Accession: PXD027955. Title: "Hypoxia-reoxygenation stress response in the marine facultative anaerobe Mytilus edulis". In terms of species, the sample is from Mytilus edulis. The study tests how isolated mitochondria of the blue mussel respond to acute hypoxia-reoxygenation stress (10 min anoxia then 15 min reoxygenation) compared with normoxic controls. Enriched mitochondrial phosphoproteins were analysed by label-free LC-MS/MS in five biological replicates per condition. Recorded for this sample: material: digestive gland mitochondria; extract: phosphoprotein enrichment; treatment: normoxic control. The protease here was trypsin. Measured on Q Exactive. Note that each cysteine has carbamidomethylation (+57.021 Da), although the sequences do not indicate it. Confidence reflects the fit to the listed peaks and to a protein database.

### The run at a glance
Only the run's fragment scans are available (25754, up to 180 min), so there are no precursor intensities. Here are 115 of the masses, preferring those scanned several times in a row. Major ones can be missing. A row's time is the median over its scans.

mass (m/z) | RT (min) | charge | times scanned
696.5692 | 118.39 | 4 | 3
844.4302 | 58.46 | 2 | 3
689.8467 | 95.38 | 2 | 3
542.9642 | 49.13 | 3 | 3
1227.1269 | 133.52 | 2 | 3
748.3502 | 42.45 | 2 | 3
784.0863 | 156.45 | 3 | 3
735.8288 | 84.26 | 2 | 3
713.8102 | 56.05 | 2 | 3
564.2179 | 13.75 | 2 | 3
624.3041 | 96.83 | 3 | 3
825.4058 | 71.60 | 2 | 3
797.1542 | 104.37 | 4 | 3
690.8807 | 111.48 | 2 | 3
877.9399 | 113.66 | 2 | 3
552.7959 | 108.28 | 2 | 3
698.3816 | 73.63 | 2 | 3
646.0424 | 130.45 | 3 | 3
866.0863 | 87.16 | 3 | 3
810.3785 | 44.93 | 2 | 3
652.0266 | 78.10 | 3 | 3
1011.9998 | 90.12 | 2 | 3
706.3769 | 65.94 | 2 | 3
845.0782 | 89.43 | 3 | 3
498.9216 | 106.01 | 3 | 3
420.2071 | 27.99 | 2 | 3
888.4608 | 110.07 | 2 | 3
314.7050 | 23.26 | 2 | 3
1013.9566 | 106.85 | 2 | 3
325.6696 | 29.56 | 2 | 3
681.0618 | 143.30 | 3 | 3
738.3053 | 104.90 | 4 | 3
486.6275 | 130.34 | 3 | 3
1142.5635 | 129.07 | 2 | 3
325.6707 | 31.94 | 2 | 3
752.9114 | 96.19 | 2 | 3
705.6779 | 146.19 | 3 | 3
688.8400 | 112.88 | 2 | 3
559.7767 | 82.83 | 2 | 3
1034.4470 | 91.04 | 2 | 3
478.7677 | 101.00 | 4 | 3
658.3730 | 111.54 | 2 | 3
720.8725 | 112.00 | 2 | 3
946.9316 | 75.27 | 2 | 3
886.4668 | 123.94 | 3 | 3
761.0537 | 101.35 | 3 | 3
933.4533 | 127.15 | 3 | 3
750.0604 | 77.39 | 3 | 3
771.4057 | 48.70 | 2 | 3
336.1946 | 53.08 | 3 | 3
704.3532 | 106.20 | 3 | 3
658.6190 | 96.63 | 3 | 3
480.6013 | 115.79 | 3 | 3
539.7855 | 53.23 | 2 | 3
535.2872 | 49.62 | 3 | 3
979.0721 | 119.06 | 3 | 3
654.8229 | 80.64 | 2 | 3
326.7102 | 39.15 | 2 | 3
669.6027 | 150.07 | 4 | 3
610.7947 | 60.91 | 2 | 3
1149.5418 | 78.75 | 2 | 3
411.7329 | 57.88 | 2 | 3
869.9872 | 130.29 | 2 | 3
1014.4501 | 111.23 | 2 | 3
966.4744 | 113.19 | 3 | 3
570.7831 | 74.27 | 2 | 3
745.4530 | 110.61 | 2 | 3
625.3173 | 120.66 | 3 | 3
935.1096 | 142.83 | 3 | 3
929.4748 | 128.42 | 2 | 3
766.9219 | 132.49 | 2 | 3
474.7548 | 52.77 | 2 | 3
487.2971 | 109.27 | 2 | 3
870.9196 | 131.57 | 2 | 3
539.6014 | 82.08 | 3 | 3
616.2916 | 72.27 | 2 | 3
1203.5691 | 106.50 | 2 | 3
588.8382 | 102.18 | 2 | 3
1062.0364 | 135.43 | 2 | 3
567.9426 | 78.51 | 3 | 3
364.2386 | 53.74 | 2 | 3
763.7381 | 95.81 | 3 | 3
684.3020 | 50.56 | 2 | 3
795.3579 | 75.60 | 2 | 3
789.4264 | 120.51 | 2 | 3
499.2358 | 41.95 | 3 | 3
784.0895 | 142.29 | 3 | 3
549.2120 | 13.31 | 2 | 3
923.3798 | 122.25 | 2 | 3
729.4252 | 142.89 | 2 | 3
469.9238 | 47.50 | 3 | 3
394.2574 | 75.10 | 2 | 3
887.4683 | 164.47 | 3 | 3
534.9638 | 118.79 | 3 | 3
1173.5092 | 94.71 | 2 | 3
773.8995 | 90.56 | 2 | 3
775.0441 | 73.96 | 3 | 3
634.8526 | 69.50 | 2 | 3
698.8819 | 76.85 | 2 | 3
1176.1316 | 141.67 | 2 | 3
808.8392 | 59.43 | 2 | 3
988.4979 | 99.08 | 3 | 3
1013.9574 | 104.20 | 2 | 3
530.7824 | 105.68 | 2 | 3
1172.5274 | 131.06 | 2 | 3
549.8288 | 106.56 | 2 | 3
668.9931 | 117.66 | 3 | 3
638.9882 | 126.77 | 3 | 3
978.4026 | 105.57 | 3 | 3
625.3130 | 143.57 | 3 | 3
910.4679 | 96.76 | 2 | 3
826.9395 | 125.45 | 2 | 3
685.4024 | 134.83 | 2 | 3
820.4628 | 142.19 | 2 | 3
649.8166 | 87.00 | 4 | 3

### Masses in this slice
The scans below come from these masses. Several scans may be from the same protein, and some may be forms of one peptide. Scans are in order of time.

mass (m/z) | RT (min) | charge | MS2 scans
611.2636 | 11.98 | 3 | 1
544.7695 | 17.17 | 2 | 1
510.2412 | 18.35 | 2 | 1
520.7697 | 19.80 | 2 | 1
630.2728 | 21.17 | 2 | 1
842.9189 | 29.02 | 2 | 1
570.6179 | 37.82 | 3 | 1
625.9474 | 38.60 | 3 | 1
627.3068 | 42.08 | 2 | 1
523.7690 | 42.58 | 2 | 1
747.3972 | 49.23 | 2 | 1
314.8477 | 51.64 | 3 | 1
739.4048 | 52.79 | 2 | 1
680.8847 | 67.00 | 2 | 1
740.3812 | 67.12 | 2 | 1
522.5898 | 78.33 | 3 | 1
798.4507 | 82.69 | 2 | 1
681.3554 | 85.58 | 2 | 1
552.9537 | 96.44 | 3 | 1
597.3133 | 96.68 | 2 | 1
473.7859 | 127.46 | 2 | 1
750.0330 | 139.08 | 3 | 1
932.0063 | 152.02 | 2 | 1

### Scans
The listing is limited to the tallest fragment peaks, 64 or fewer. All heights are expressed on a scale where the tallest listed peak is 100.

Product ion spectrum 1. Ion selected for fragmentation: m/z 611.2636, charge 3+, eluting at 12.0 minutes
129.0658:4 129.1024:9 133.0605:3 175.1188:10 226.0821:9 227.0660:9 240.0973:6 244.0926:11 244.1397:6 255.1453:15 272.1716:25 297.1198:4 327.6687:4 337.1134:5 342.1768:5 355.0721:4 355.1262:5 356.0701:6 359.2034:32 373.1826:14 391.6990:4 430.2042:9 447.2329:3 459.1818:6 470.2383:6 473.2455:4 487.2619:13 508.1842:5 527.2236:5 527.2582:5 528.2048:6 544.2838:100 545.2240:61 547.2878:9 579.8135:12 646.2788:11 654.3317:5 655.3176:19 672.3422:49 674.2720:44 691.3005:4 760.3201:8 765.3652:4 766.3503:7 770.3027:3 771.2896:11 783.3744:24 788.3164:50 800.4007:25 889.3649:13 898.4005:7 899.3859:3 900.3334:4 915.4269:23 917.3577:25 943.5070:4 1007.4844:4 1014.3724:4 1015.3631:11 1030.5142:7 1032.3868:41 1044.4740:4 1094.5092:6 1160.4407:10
Suggested sequence: RSEGDENEDQQGQSPR
How sure: firm
From: Methenyltetrahydrofolate synthase domain-containing protein (MEDL_30568, A0A8S3SCC6)
Explained peaks:
175.12 y1+
226.08 int. EN-H2O
244.09 int. EN
244.14 b2+
255.15 y2-NH3+
272.17 y2+
327.67 y6-H2O++
342.18 y3-NH3+
359.20 y3+
373.18 b3+
391.70 y7-H2O++
430.20 b4+
459.18 b8++
470.24 y4-NH3+
487.26 y4+
508.18 b9-NH3++
527.22 b5-H2O+
527.26 y5-NH3+
528.20 b5-NH3+
544.28 y5+
646.28 a6+
654.33 y6-H2O+
655.32 y6-NH3+
672.34 y6+
674.27 b6+
760.32 a7+
770.30 b7-H2O+
771.29 b7-NH3+
783.37 y7-NH3+
788.32 b7+
800.40 y7+
889.36 a8+
898.40 y8-NH3+
900.33 b8-NH3+
915.43 y8+
917.36 b8+
1014.37 b9-H2O+
1015.36 b9-NH3+
1032.39 b9+
1044.47 y9+
1160.44 b10+

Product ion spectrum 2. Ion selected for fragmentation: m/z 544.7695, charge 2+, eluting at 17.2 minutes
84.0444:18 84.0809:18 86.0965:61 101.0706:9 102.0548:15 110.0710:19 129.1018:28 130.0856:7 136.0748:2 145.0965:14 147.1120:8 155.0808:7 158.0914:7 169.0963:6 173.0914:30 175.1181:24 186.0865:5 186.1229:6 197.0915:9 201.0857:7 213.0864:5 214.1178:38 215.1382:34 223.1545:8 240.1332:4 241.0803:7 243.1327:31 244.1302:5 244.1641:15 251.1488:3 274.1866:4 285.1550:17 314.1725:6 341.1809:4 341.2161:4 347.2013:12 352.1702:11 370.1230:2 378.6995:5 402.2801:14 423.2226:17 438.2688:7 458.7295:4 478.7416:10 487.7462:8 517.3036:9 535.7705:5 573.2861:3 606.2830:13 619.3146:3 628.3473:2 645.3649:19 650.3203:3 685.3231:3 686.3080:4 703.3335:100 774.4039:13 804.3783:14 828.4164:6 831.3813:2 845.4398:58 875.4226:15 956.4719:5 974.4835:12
Suggested sequence: TAAPEHTSFK
How sure: fair
Close rivals: NVDKNDVER, speculative
More than one sequence is compatible with the scan.
From: Multiple inositol polyphosphate phosphatase 1 (MEDL_27159, A0A8S3S4A1), if the peptide is right
Explained peaks (first sequence):
84.04 immonium E-H2O
84.08 immonium K-NH3
102.05 immonium E
110.07 immonium H
129.10 y1-H2O+
130.09 y1-NH3+
145.10 a2+
147.11 y1+
155.08 b2-H2O+
173.09 b2+
244.13 b3+
341.18 b4+
458.73 y8++
535.77 precursor-H2O++
619.31 y5+

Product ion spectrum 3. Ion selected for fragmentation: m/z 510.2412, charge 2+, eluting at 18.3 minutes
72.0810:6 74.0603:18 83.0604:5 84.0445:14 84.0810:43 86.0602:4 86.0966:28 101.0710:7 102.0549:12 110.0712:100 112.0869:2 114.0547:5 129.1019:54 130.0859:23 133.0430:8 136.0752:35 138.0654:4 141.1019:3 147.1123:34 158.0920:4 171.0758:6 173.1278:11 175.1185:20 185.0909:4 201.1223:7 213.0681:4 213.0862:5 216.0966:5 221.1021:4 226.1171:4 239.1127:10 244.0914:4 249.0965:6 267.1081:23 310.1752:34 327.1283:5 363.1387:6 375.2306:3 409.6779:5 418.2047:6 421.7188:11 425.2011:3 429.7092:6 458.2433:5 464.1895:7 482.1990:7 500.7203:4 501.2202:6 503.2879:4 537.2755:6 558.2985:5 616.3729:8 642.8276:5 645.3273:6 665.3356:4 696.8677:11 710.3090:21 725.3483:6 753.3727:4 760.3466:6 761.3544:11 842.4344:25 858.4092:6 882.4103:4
Suggested sequence: HENTIDYK
How sure: firm
From: non-specific serine/threonine protein kinase (MEDL_44486, A0A8S3TPM7)
Explained peaks:
74.06 immonium T
84.04 immonium E-H2O
84.08 immonium K-NH3
86.10 immonium L/I
102.05 immonium E
110.07 immonium H
129.10 y1-H2O+
130.09 y1-NH3+
136.08 immonium Y
147.11 y1+
216.10 int. NT
239.11 a2+
244.09 int. EN
249.10 b2-H2O+
267.11 b2+
310.18 y2+
363.14 b3-H2O+
425.20 y3+
464.19 b4-H2O+
482.20 b4+
710.31 b6+
753.37 y6+
882.41 y7+

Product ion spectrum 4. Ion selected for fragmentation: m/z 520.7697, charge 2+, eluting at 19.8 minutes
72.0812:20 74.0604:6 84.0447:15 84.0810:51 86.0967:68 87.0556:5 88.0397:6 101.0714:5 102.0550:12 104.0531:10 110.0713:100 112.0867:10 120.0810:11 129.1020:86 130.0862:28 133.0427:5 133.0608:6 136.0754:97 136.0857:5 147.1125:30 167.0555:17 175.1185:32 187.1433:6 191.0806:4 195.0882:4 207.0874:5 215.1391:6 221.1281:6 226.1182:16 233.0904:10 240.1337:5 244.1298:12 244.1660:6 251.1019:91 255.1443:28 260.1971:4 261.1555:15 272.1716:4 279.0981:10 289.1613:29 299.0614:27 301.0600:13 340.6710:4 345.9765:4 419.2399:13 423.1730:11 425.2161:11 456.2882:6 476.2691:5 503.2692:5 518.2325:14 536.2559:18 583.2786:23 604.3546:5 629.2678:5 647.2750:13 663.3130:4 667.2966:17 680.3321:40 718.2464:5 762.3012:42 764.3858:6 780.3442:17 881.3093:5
Suggested sequence: unidentified

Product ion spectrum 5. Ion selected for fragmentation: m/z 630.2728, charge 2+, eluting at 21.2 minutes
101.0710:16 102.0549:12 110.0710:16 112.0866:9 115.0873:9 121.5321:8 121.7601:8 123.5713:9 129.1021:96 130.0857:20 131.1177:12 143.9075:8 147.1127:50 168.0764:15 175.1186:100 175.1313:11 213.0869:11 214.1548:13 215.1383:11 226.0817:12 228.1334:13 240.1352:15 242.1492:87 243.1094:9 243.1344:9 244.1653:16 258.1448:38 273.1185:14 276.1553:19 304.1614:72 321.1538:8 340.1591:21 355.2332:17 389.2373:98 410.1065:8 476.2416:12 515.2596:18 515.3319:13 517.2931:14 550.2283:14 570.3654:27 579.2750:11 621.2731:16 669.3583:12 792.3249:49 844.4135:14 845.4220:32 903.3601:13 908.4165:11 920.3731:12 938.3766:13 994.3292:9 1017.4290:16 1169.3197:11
Suggested sequence: QGGPQNQMDER
How sure: firm
From: Insulin-like growth factor 2 mRNA-binding protein 1,Insulin-like growth factor 2 mRNA-binding protein 2 (MEDL_51694, A0A8S3U0E0)
Explained peaks:
101.07 a1+
102.05 immonium E
112.09 immonium R-NH3
168.08 b2-H2O+
175.12 y1+
226.08 b3-NH3+
243.11 b3+
304.16 y2+
340.16 b4+
550.23 y4+
621.27 precursor-H2O++
792.32 y6+
903.36 y7-NH3+
920.37 y7+
938.38 b9-H2O+
1017.43 y8+

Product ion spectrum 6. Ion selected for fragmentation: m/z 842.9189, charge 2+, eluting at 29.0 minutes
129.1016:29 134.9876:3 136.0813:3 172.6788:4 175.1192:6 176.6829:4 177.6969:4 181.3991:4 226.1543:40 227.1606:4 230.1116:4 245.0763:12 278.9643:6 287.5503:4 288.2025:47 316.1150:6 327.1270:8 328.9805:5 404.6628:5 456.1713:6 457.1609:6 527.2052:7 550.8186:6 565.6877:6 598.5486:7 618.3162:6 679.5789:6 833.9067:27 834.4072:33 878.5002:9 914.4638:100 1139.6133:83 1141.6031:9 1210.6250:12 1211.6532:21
Suggested sequence: QTDEAPKPAQSQDLR as its M+1 isotope
How sure: good
From: DYNC1I (MEDL_37936, A0A8S3T6Y6)
Explained peaks:
175.12 y1+
226.15 int. PK
230.11 b2+
245.08 int. DE
288.20 y2+
316.12 int. DEA
327.13 b3-H2O+
456.17 b4-H2O+
457.16 b4-NH3+
527.21 b5-H2O+
618.32 y5+
833.91 precursor-NH3++
834.41 precursor-NH3++ 13C
914.46 y8+
1139.61 y10+

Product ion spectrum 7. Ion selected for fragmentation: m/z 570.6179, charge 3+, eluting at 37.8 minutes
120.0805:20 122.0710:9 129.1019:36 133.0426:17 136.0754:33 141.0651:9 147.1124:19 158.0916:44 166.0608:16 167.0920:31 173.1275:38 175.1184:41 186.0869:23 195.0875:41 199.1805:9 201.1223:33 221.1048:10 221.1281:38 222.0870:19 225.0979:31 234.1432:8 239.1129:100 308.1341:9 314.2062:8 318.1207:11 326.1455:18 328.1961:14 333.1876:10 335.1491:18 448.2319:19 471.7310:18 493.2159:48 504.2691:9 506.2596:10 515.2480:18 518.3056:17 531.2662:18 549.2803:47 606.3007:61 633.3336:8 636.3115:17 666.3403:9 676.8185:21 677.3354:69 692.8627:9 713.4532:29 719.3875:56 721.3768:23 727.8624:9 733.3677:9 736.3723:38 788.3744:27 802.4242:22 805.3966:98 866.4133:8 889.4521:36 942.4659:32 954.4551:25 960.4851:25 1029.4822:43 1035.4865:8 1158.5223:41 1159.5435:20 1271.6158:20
Suggested sequence: THSLLESHQQTLCR
How sure: firm
From: Large ribosomal subunit protein uL10m (MEDL_53438, A0A8S3U6I3)
Explained peaks:
133.04 immonium C(cam)
158.09 y1-NH3+
173.13 int. SL-CO
175.12 y1+
201.12 int. SL
221.10 b2-H2O+
225.10 int. HS
239.11 b2+
308.13 b3-H2O+
314.21 int. SLL
318.12 y2-NH3+
326.15 b3+
335.15 y2+
448.23 y3+
471.73 y7++
515.25 y8++
531.27 y4-H2O+
549.28 y4+
636.31 y10++
677.34 y5+
727.86 y12-NH3++
736.37 y12++
788.37 y6-NH3+
805.40 y6+
942.47 y7+
1029.48 y8+
1158.52 y9+
1271.62 y10+

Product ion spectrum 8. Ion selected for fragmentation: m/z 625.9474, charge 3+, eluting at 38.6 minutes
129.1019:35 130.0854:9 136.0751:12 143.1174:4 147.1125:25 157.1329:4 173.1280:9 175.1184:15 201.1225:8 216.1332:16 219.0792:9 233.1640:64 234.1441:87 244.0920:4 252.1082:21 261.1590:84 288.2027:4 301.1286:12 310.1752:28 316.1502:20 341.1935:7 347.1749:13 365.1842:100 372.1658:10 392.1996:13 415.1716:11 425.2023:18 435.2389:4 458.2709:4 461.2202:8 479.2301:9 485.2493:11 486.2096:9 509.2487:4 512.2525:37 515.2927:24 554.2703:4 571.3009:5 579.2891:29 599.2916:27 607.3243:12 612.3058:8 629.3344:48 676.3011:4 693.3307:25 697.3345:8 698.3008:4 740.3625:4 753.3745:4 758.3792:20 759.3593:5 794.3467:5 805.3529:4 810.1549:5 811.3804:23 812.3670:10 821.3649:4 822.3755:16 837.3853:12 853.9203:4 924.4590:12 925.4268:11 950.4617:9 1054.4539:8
Suggested sequence: IAYHNPDNEENGSM[Oxidation]IR
How sure: firm
From: Guanine nucleotide-binding protein subunit alpha (MEDL_28336, A0A8S3S5V7)
Explained peaks:
136.08 immonium Y
157.13 a2+
175.12 y1+
288.20 y2+
347.17 y6++
435.24 y3+
458.27 y4-CH4SO+
485.25 b4+
515.29 y5-CH4SO+
571.30 a5+
579.29 y5+
599.29 b5+
629.33 y6-CH4SO+
676.30 y6-NH3+
693.33 y6+
758.38 y7-CH4SO+
794.35 b7-NH3+
805.35 y7-NH3+
811.38 b7+
822.38 y7+
925.43 b8+
1054.45 b9+

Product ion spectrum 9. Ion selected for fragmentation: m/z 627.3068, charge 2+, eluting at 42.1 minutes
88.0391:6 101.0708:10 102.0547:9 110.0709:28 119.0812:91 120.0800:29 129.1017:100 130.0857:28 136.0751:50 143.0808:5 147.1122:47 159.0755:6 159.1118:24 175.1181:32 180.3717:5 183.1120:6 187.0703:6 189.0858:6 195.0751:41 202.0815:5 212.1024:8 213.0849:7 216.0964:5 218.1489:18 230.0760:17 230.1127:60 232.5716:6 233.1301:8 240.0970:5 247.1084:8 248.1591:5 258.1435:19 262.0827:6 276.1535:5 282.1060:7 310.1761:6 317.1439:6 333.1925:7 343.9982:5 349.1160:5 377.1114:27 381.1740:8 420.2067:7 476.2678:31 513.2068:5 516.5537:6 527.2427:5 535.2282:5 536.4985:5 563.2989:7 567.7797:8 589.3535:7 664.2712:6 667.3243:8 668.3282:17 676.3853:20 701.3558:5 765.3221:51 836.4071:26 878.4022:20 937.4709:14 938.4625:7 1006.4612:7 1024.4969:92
Suggested sequence: TQSTCSLSLEK
How sure: firm
From: Uncharacterized protein (MEDL_23674, A0A8S3RLN8)
Explained peaks:
101.07 immonium Q
102.05 immonium E
129.10 y1-H2O+
130.09 y1-NH3+
147.11 y1+
212.10 b2-H2O+
213.08 b2-NH3+
230.11 b2+
258.14 y2-H2O+
276.15 y2+
317.14 b3+
349.12 int. STC
476.27 y4+
567.78 y10-H2O++
589.35 y5+
676.39 y6+
836.41 y7+
937.47 y8+
1024.50 y9+
Likely interfering peptide: DNM[Oxidation]ITEDSDAK/2 at m/z 627.76, with y2+ 218.15, b2+ 230.08, b3+ 377.11, y4+ 420.21, y6+ 664.27, y7+ 765.32, y8+ 878.40

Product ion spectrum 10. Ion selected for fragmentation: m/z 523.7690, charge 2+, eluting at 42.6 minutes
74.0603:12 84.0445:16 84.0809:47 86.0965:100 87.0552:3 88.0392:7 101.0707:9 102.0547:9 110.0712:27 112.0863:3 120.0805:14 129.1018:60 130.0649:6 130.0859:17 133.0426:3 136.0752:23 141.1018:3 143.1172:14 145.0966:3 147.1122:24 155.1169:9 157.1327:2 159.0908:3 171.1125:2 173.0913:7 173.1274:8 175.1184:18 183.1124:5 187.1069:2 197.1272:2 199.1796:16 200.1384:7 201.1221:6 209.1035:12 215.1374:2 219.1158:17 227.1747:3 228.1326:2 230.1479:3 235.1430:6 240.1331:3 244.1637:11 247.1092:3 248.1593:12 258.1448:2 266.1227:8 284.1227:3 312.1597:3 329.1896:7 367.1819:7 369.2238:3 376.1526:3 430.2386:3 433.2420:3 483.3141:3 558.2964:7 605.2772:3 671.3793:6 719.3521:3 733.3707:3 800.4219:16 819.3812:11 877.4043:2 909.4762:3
Suggested sequence: M[Oxidation]VEIQTPGR
How sure: firm
From: CAPNN (MEDL_14116, A0A8S3QR75)
Explained peaks:
74.06 immonium T
84.04 immonium E-H2O
86.10 immonium L/I
101.07 immonium Q
102.05 immonium E
112.09 immonium R-NH3
175.12 y1+
183.11 b2-CH4SO+
219.12 a2+
247.11 b2+
329.19 y3+
376.15 b3+
430.24 y4+
558.30 y5+
671.38 y6+
800.42 y7+

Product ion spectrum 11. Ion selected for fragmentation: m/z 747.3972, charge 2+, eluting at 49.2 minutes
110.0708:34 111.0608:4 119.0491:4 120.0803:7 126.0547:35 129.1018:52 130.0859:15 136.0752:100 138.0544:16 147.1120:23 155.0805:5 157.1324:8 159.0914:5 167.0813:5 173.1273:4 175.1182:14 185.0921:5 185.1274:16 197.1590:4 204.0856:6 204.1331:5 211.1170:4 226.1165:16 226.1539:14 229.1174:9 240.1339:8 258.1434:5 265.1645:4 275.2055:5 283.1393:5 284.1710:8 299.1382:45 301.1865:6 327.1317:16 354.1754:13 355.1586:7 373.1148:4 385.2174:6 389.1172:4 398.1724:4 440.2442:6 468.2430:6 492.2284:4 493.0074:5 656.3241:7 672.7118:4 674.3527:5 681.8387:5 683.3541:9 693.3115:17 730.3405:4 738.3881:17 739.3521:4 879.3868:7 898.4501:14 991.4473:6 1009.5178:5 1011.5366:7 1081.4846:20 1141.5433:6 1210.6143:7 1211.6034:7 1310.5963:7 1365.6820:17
Suggested sequence: KPGEAIIEAAETHK
How sure: firm
From: UspA domain-containing protein (MEDL_52804, A0A8S3UH44)
Explained peaks:
110.07 immonium H
129.10 y1-H2O+
130.09 y1-NH3+
147.11 y1+
226.15 b2+
265.16 b3-H2O+
284.17 y2+
355.16 int. PGEA
385.22 y3+
468.24 int. PGEAI
656.32 y6+
674.35 b13++
683.35 y13++
738.39 precursor-H2O++
898.45 y8+
1011.54 y9+
1210.61 b12+
1211.60 y11+
1365.68 y13+

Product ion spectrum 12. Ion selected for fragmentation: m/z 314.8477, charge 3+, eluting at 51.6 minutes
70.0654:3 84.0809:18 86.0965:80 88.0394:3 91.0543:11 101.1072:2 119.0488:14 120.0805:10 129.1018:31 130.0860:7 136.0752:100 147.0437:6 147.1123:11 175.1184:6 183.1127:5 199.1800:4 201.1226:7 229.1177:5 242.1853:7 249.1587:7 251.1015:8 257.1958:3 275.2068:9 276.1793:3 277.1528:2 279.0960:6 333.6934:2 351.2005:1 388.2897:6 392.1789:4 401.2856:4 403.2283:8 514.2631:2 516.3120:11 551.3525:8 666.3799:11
Suggested sequence: YLDYLKK
How sure: firm
From: Large ribosomal subunit protein uL13 (RpL13A, Q3HNK3)
Explained peaks:
84.08 immonium K-NH3
86.10 immonium L/I
88.04 immonium D
101.11 immonium K
129.10 y1-H2O+
130.09 y1-NH3+
136.08 immonium Y
147.11 y1+
201.12 int. LD-CO
229.12 int. LD
242.19 int. LK
249.16 a2+
251.10 int. DY-CO
257.20 y2-H2O+
275.21 y2+
276.18 y4++
277.15 b2+
279.10 int. DY
333.69 y5++
388.29 y3+
392.18 b3+
551.35 y4+
666.38 y5+

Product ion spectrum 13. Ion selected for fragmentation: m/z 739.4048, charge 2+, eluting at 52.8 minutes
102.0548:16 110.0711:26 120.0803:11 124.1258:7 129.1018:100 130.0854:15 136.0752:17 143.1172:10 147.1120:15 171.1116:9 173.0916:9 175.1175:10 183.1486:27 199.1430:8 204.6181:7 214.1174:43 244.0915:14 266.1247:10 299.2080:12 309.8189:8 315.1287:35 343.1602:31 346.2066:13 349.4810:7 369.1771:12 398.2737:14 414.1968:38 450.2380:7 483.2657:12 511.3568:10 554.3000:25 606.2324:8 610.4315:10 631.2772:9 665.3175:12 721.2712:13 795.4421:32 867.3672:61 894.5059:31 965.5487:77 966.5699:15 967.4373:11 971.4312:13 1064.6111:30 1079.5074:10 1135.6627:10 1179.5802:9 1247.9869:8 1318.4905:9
Suggested sequence: VNEAVAVLQAHQAK
How sure: good
From: Polyadenylate-binding protein (MEDL_46622, A0A8S3TYX2)
Explained peaks:
102.05 immonium E
110.07 immonium H
129.10 y1-H2O+
130.09 y1-NH3+
143.12 int. AV-CO
147.11 y1+
171.11 int. AV
214.12 b2+
244.09 int. NE
266.12 int. HQ
315.13 int. NEA
343.16 b3+
346.21 y3+
414.20 b4+
483.27 y4+
554.30 y5+
795.44 y7+
894.51 y8+
965.55 y9+
1064.61 y10+
1135.66 y11+

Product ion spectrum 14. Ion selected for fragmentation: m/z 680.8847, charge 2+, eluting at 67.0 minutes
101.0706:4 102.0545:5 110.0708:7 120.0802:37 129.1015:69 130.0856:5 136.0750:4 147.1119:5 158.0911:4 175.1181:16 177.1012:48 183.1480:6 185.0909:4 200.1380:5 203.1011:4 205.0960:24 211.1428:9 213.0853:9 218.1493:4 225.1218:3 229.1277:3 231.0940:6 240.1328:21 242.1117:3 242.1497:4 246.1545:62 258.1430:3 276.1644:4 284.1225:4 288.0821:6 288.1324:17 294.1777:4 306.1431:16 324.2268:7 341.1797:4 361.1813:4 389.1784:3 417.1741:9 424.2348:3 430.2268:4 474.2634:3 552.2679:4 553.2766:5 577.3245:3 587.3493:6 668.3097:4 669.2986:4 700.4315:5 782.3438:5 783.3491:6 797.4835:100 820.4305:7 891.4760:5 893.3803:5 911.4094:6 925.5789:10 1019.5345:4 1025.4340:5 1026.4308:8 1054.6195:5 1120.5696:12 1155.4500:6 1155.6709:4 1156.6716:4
Suggested sequence: GFTEKPIIIDAR as its M+1 isotope
How sure: firm
From: Large ribosomal subunit protein uL13 (RpL13A, Q3HNK3)
Explained peaks:
102.05 immonium E
120.08 immonium F
158.09 y1-NH3+
175.12 y1+
177.10 a2+
183.15 int. PI-CO
203.10 int. TE-CO
205.10 b2+
211.14 int. PI
213.09 int. TE-H2O
229.13 y2-NH3+
231.09 int. TE
240.13 int. EK-H2O
246.15 y2+
258.14 int. EK
288.13 b3-H2O+
306.14 b3+
324.23 int. PII
361.18 y3+
417.17 b4-H2O+
474.26 y4+
587.35 y5+
700.43 y6+
797.48 y7+
925.58 y8+
1054.62 y9+
1155.67 y10+
1156.67 y10+ 13C

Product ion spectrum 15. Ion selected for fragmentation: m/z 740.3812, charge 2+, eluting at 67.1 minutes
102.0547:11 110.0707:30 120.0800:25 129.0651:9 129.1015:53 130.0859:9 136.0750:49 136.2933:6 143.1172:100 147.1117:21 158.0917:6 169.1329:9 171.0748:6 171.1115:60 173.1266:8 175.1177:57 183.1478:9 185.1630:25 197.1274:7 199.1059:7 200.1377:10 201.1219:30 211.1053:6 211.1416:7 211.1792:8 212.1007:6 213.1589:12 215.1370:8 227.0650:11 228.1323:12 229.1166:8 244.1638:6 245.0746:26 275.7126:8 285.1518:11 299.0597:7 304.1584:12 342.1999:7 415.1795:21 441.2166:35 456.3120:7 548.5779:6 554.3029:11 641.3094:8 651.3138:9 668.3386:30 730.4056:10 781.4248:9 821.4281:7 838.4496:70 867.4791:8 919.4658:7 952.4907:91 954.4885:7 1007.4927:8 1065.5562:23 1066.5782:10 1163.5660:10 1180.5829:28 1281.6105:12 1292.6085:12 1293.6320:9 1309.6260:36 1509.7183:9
Suggested sequence: AVEDLNGLNIHER
How sure: firm
From: Polyadenylate-binding protein (MEDL_46622, A0A8S3TYX2)
Explained peaks:
102.05 immonium E
110.07 immonium H
143.12 a2+
158.09 y1-NH3+
171.11 b2+
175.12 y1+
200.14 int. LN-CO
201.12 int. VE-CO
211.11 int. VE-H2O
227.07 int. ED-H2O
228.13 int. LN
229.12 int. VE
245.07 int. ED
285.15 int. LNG
304.16 y2+
415.18 b4+
441.22 y3+
554.30 y4+
651.31 y5-NH3+
668.34 y5+
781.42 y6+
821.43 y7-NH3+
838.45 y7+
952.49 y8+
1163.57 y10-NH3+
1180.58 y10+
1292.61 y11-NH3+
1309.63 y11+

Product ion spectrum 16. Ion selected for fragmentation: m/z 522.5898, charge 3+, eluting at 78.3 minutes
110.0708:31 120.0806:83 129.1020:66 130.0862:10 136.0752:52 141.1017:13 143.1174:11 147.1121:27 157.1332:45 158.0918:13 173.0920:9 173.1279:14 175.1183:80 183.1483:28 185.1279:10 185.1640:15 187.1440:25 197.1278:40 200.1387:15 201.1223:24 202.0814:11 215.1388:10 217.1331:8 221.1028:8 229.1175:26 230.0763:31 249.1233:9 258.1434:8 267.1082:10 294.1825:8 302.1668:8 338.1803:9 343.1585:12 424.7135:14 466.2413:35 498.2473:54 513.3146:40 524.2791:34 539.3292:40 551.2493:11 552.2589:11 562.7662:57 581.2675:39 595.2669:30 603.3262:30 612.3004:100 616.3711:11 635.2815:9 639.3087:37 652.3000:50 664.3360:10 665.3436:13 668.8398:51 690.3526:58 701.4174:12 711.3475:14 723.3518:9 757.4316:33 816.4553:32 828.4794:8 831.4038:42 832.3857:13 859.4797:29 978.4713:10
Suggested sequence: NDLVEFPRPCYR
How sure: firm
From: Methenyltetrahydrofolate synthase domain-containing protein (MEDL_30568, A0A8S3SCC6)
Explained peaks:
120.08 immonium F
136.08 immonium Y
158.09 y1-NH3+
175.12 y1+
202.08 a2+
230.08 b2+
338.18 y2+
343.16 b3+
424.71 y6++
498.25 y7++
562.77 y8++
595.27 y4+
612.30 y9++
668.84 y10++
831.40 y6-NH3+
978.47 y7-NH3+

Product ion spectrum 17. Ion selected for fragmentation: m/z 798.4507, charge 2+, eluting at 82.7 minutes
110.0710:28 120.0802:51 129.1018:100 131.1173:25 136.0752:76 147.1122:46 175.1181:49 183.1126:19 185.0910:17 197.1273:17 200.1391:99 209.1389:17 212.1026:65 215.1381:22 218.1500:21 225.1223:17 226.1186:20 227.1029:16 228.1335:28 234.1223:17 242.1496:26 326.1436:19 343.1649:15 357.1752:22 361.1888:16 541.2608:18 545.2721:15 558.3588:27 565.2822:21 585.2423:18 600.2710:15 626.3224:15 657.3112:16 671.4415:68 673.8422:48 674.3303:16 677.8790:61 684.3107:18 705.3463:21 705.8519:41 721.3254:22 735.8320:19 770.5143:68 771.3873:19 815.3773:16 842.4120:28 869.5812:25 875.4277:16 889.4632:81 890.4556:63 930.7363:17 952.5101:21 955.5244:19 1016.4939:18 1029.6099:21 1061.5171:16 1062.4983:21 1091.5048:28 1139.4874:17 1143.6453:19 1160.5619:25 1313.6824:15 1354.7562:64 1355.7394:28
Suggested sequence: LQPNNCVVLLQVAK
How sure: firm
From: TTC7 (MEDL_64937, A0A8S3VAK3)
Explained peaks:
129.10 y1-H2O+
147.11 y1+
200.14 y2-H2O+
218.15 y2+
225.12 b2-NH3+
242.15 b2+
326.14 int. PNN
558.36 y5+
585.24 int. PNNCV
671.44 y6+
677.88 y12++
684.31 int. PNNCVV
770.51 y7+
869.58 y8+
1029.61 y9+
1143.65 y10+
1354.76 y12+

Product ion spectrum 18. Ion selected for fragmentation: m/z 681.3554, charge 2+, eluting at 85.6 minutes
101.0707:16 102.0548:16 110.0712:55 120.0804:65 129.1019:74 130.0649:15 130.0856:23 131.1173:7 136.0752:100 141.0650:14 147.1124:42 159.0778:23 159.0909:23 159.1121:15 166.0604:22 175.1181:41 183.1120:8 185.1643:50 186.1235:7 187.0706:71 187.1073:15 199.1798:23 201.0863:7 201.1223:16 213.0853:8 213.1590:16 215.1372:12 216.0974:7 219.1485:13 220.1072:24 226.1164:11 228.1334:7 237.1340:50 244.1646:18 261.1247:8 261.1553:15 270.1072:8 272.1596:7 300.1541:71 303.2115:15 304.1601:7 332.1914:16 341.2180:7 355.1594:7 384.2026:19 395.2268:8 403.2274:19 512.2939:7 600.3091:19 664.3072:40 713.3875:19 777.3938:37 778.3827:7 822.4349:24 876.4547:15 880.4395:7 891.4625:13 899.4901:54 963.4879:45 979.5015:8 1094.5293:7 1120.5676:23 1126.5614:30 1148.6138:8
Suggested sequence: GELVSVLNM[Oxidation]AAGGK
How sure: firm
From: Large ribosomal subunit protein uL10m (MEDL_53438, A0A8S3U6I3)
Explained peaks:
102.05 immonium E
129.10 y1-H2O+
130.09 y1-NH3+
147.11 y1+
159.08 a2+
186.12 y2-H2O+
187.07 b2+
187.11 y2-NH3+
261.16 y3+
272.16 a3+
300.15 b3+
332.19 y4+
403.23 y5+
600.31 y7-CH4SO+
664.31 y7+
713.39 y8-CH4SO+
777.39 y8+
876.45 y9+
899.49 y10-CH4SO+
963.49 y10+

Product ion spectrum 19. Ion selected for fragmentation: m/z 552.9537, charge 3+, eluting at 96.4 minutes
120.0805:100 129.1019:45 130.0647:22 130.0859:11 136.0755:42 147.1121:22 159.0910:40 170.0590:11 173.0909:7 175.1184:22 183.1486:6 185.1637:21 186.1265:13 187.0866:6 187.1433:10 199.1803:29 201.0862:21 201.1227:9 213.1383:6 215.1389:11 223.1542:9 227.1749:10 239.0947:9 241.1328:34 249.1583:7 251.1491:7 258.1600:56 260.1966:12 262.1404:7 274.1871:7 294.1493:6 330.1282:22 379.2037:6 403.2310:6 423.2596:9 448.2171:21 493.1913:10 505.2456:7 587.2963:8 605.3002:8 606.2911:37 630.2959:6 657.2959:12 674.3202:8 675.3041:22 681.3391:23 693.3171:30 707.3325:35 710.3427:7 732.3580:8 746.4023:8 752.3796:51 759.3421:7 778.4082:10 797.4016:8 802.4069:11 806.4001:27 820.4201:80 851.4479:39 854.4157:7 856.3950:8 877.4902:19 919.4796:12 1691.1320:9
Suggested sequence: KNDFSTLVAEEYLK
How sure: firm
From: PSD (MEDL_7270, A0A8S3Q7R0)
Explained peaks:
120.08 immonium F
129.10 y1-H2O+
130.09 y1-NH3+
136.08 immonium Y
147.11 y1+
260.20 y2+
330.13 int. AEE
423.26 y3+
493.19 int. AEEY
675.30 b6-H2O+
681.34 y5+
693.32 b6+
752.38 y6+
778.41 a7+
806.40 b7+
851.45 y7+

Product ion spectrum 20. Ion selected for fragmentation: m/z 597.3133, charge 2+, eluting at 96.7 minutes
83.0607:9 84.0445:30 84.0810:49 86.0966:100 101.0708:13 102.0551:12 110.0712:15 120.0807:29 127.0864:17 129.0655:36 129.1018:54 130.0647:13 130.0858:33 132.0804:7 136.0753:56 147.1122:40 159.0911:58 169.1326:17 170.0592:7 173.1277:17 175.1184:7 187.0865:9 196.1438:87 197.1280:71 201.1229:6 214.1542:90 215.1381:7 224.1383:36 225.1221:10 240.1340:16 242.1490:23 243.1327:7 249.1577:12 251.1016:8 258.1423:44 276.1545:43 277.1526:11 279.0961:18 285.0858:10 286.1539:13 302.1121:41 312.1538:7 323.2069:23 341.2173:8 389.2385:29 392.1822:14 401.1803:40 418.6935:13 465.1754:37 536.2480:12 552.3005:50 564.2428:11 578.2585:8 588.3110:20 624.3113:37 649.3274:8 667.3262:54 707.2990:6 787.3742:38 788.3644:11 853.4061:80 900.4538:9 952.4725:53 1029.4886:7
Suggested sequence: QIVWDYIEK
How sure: firm
From: Methenyltetrahydrofolate synthase domain-containing protein (MEDL_30568, A0A8S3SCC6)
Explained peaks:
84.04 immonium E-H2O
84.08 immonium K-NH3
86.10 immonium L/I
101.07 a1+
102.06 immonium E
129.10 y1-H2O+
130.09 y1-NH3+
136.08 immonium Y
147.11 y1+
159.09 immonium W
214.15 a2+
215.14 int. IE-CO
224.14 b2-H2O+
225.12 b2-NH3+
242.15 b2+
243.13 int. IE
249.16 int. YI-CO
251.10 int. DY-CO
258.14 y2-H2O+
276.15 y2+
277.15 int. YI
279.10 int. DY
286.15 int. VW
302.11 int. WD
323.21 b3-H2O+
341.22 b3+
389.24 y3+
392.18 int. DYI
401.18 int. VWD
418.69 y6-NH3++
465.18 int. WDY
552.30 y4+
564.24 int. VWDY
578.26 int. WDYI
588.31 precursor-H2O++
624.31 b5-H2O+
667.33 y5+
787.37 b6-H2O+
788.36 b6-NH3+
853.41 y6+
900.45 b7-H2O+
952.47 y7+

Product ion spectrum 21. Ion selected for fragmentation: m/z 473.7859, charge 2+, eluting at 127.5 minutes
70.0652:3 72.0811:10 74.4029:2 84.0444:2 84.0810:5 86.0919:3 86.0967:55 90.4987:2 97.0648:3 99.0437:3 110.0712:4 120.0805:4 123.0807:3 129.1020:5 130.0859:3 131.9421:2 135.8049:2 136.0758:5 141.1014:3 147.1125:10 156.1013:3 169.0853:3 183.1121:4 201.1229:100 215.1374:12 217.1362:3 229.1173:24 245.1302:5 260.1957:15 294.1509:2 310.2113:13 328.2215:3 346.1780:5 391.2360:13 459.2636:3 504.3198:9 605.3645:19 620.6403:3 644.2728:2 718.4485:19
Suggested sequence: DLLTIMLK
How sure: firm
From: CAPNN (MEDL_14116, A0A8S3QR75)
Explained peaks:
84.08 immonium K-NH3
86.10 immonium L/I
129.10 y1-H2O+
130.09 y1-NH3+
147.11 y1+
201.12 a2+
215.14 int. LT
217.14 int. IM-CO
229.12 b2+
245.13 int. IM
260.20 y2+
310.21 int. LLT-H2O
328.22 int. LLT
346.18 int. TIM
391.24 y3+
459.26 int. LTIM
504.32 y4+
605.36 y5+
718.45 y6+

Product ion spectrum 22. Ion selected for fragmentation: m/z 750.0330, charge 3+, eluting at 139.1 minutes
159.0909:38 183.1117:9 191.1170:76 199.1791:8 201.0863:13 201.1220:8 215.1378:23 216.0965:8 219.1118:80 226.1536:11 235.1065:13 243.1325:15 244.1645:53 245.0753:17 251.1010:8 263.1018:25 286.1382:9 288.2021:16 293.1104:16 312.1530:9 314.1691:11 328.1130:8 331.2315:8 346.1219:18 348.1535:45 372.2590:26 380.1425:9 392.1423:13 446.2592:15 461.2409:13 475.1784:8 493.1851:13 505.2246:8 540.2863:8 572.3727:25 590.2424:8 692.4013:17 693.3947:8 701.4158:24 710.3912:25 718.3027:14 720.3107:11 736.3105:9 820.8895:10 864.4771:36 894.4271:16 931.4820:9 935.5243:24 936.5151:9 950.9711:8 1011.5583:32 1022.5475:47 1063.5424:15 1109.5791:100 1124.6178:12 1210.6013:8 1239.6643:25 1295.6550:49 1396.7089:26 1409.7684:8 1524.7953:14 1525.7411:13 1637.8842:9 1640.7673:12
Suggested sequence: QVDYETVTTFDQQFVDAIK as its M+1 isotope
How sure: good
From: Guanine nucleotide-binding protein subunit alpha (MEDL_28336, A0A8S3S5V7)
Explained peaks:
331.23 y3+
446.26 y4+
692.40 y6+
718.30 b6-H2O+
736.31 b6+
931.48 y8-NH3+
1063.54 y9+
1210.60 y10+

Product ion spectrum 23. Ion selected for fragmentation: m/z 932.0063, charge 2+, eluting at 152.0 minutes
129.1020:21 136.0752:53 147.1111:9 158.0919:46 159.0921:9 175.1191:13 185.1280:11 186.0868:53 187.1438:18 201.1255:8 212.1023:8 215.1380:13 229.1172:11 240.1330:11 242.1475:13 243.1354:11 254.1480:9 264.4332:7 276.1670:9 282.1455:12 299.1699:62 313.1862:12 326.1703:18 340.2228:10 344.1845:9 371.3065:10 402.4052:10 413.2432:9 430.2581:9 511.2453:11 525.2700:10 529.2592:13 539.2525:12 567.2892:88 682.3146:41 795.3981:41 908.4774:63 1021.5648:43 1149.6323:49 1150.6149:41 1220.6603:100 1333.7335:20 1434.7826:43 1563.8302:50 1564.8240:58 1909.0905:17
Suggested sequence: unassigned

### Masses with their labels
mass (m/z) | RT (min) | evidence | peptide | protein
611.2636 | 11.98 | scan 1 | RSEGDENEDQQGQSPR | Methenyltetrahydrofolate synthase domain-containing protein (A0A8S3SCC6)
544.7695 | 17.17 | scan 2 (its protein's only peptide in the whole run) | TAAPEHTSFK (uncertain) | Multiple inositol polyphosphate phosphatase 1 (A0A8S3S4A1), if the peptide is right (rests on one peptide)
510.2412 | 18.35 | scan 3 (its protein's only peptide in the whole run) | HENTIDYK | non-specific serine/threonine protein kinase (A0A8S3TPM7) (rests on one peptide)
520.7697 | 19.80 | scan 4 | unlabelled | -
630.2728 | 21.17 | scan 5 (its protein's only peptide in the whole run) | QGGPQNQMDER | Insulin-like growth factor 2 mRNA-binding protein 1,Insulin-like growth factor 2 mRNA-binding protein 2 (A0A8S3U0E0) (rests on one peptide)
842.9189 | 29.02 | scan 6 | QTDEAPKPAQSQDLR as its M+1 isotope | DYNC1I (A0A8S3T6Y6)
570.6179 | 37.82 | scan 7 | THSLLESHQQTLCR | Large ribosomal subunit protein uL10m (A0A8S3U6I3)
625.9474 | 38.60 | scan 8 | IAYHNPDNEENGSM[Oxidation]IR | Guanine nucleotide-binding protein subunit alpha (A0A8S3S5V7)
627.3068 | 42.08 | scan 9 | TQSTCSLSLEK | Uncharacterized protein (A0A8S3RLN8)
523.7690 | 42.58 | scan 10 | M[Oxidation]VEIQTPGR | CAPNN (A0A8S3QR75)
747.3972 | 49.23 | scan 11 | KPGEAIIEAAETHK | UspA domain-containing protein (A0A8S3UH44)
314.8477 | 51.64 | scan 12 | YLDYLKK | RpL13A
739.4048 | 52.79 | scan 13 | VNEAVAVLQAHQAK | Polyadenylate-binding protein (A0A8S3TYX2)
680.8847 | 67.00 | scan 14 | GFTEKPIIIDAR as its M+1 isotope | RpL13A
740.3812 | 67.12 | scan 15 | AVEDLNGLNIHER | Polyadenylate-binding protein (A0A8S3TYX2)
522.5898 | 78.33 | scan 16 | NDLVEFPRPCYR | Methenyltetrahydrofolate synthase domain-containing protein (A0A8S3SCC6)
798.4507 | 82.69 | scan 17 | LQPNNCVVLLQVAK | TTC7 (A0A8S3VAK3)
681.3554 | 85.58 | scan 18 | GELVSVLNM[Oxidation]AAGGK | Large ribosomal subunit protein uL10m (A0A8S3U6I3)
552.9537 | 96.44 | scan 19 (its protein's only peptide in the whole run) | KNDFSTLVAEEYLK | PSD (A0A8S3Q7R0) (rests on one peptide)
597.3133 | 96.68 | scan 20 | QIVWDYIEK | Methenyltetrahydrofolate synthase domain-containing protein (A0A8S3SCC6)
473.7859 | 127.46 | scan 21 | DLLTIMLK | CAPNN (A0A8S3QR75)
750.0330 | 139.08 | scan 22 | QVDYETVTTFDQQFVDAIK as its M+1 isotope | Guanine nucleotide-binding protein subunit alpha (A0A8S3S5V7)
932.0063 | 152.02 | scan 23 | unlabelled | -

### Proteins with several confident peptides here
- Scans 1, 16 and 20: 3 peptides of Methenyltetrahydrofolate synthase domain-containing protein (MEDL_30568, A0A8S3SCC6). These scans cover residues 24-44 and 417-432 of its 542 residues.
- Scans 7 and 18: 2 peptides of Large ribosomal subunit protein uL10m (MEDL_53438, A0A8S3U6I3). These scans cover residues 206-233 of its 249 residues.
- Scans 8 and 22: 2 peptides of Guanine nucleotide-binding protein subunit alpha (MEDL_28336, A0A8S3S5V7). These scans cover residues 95-129 of its 367 residues.
- Scans 10 and 21: 2 peptides of CAPNN (MEDL_14116, A0A8S3QR75). These scans cover residues 138-145 and 185-193 of its 653 residues.
- Scans 12 and 14: 2 peptides of Large ribosomal subunit protein uL13 (RpL13A, Q3HNK3). These scans cover residues 2-13 and 55-61 of its 203 residues.
- Scans 13 and 15: 2 peptides of Polyadenylate-binding protein (MEDL_46622, A0A8S3TYX2). These scans cover residues 251-263 and 624-637 of its 647 residues.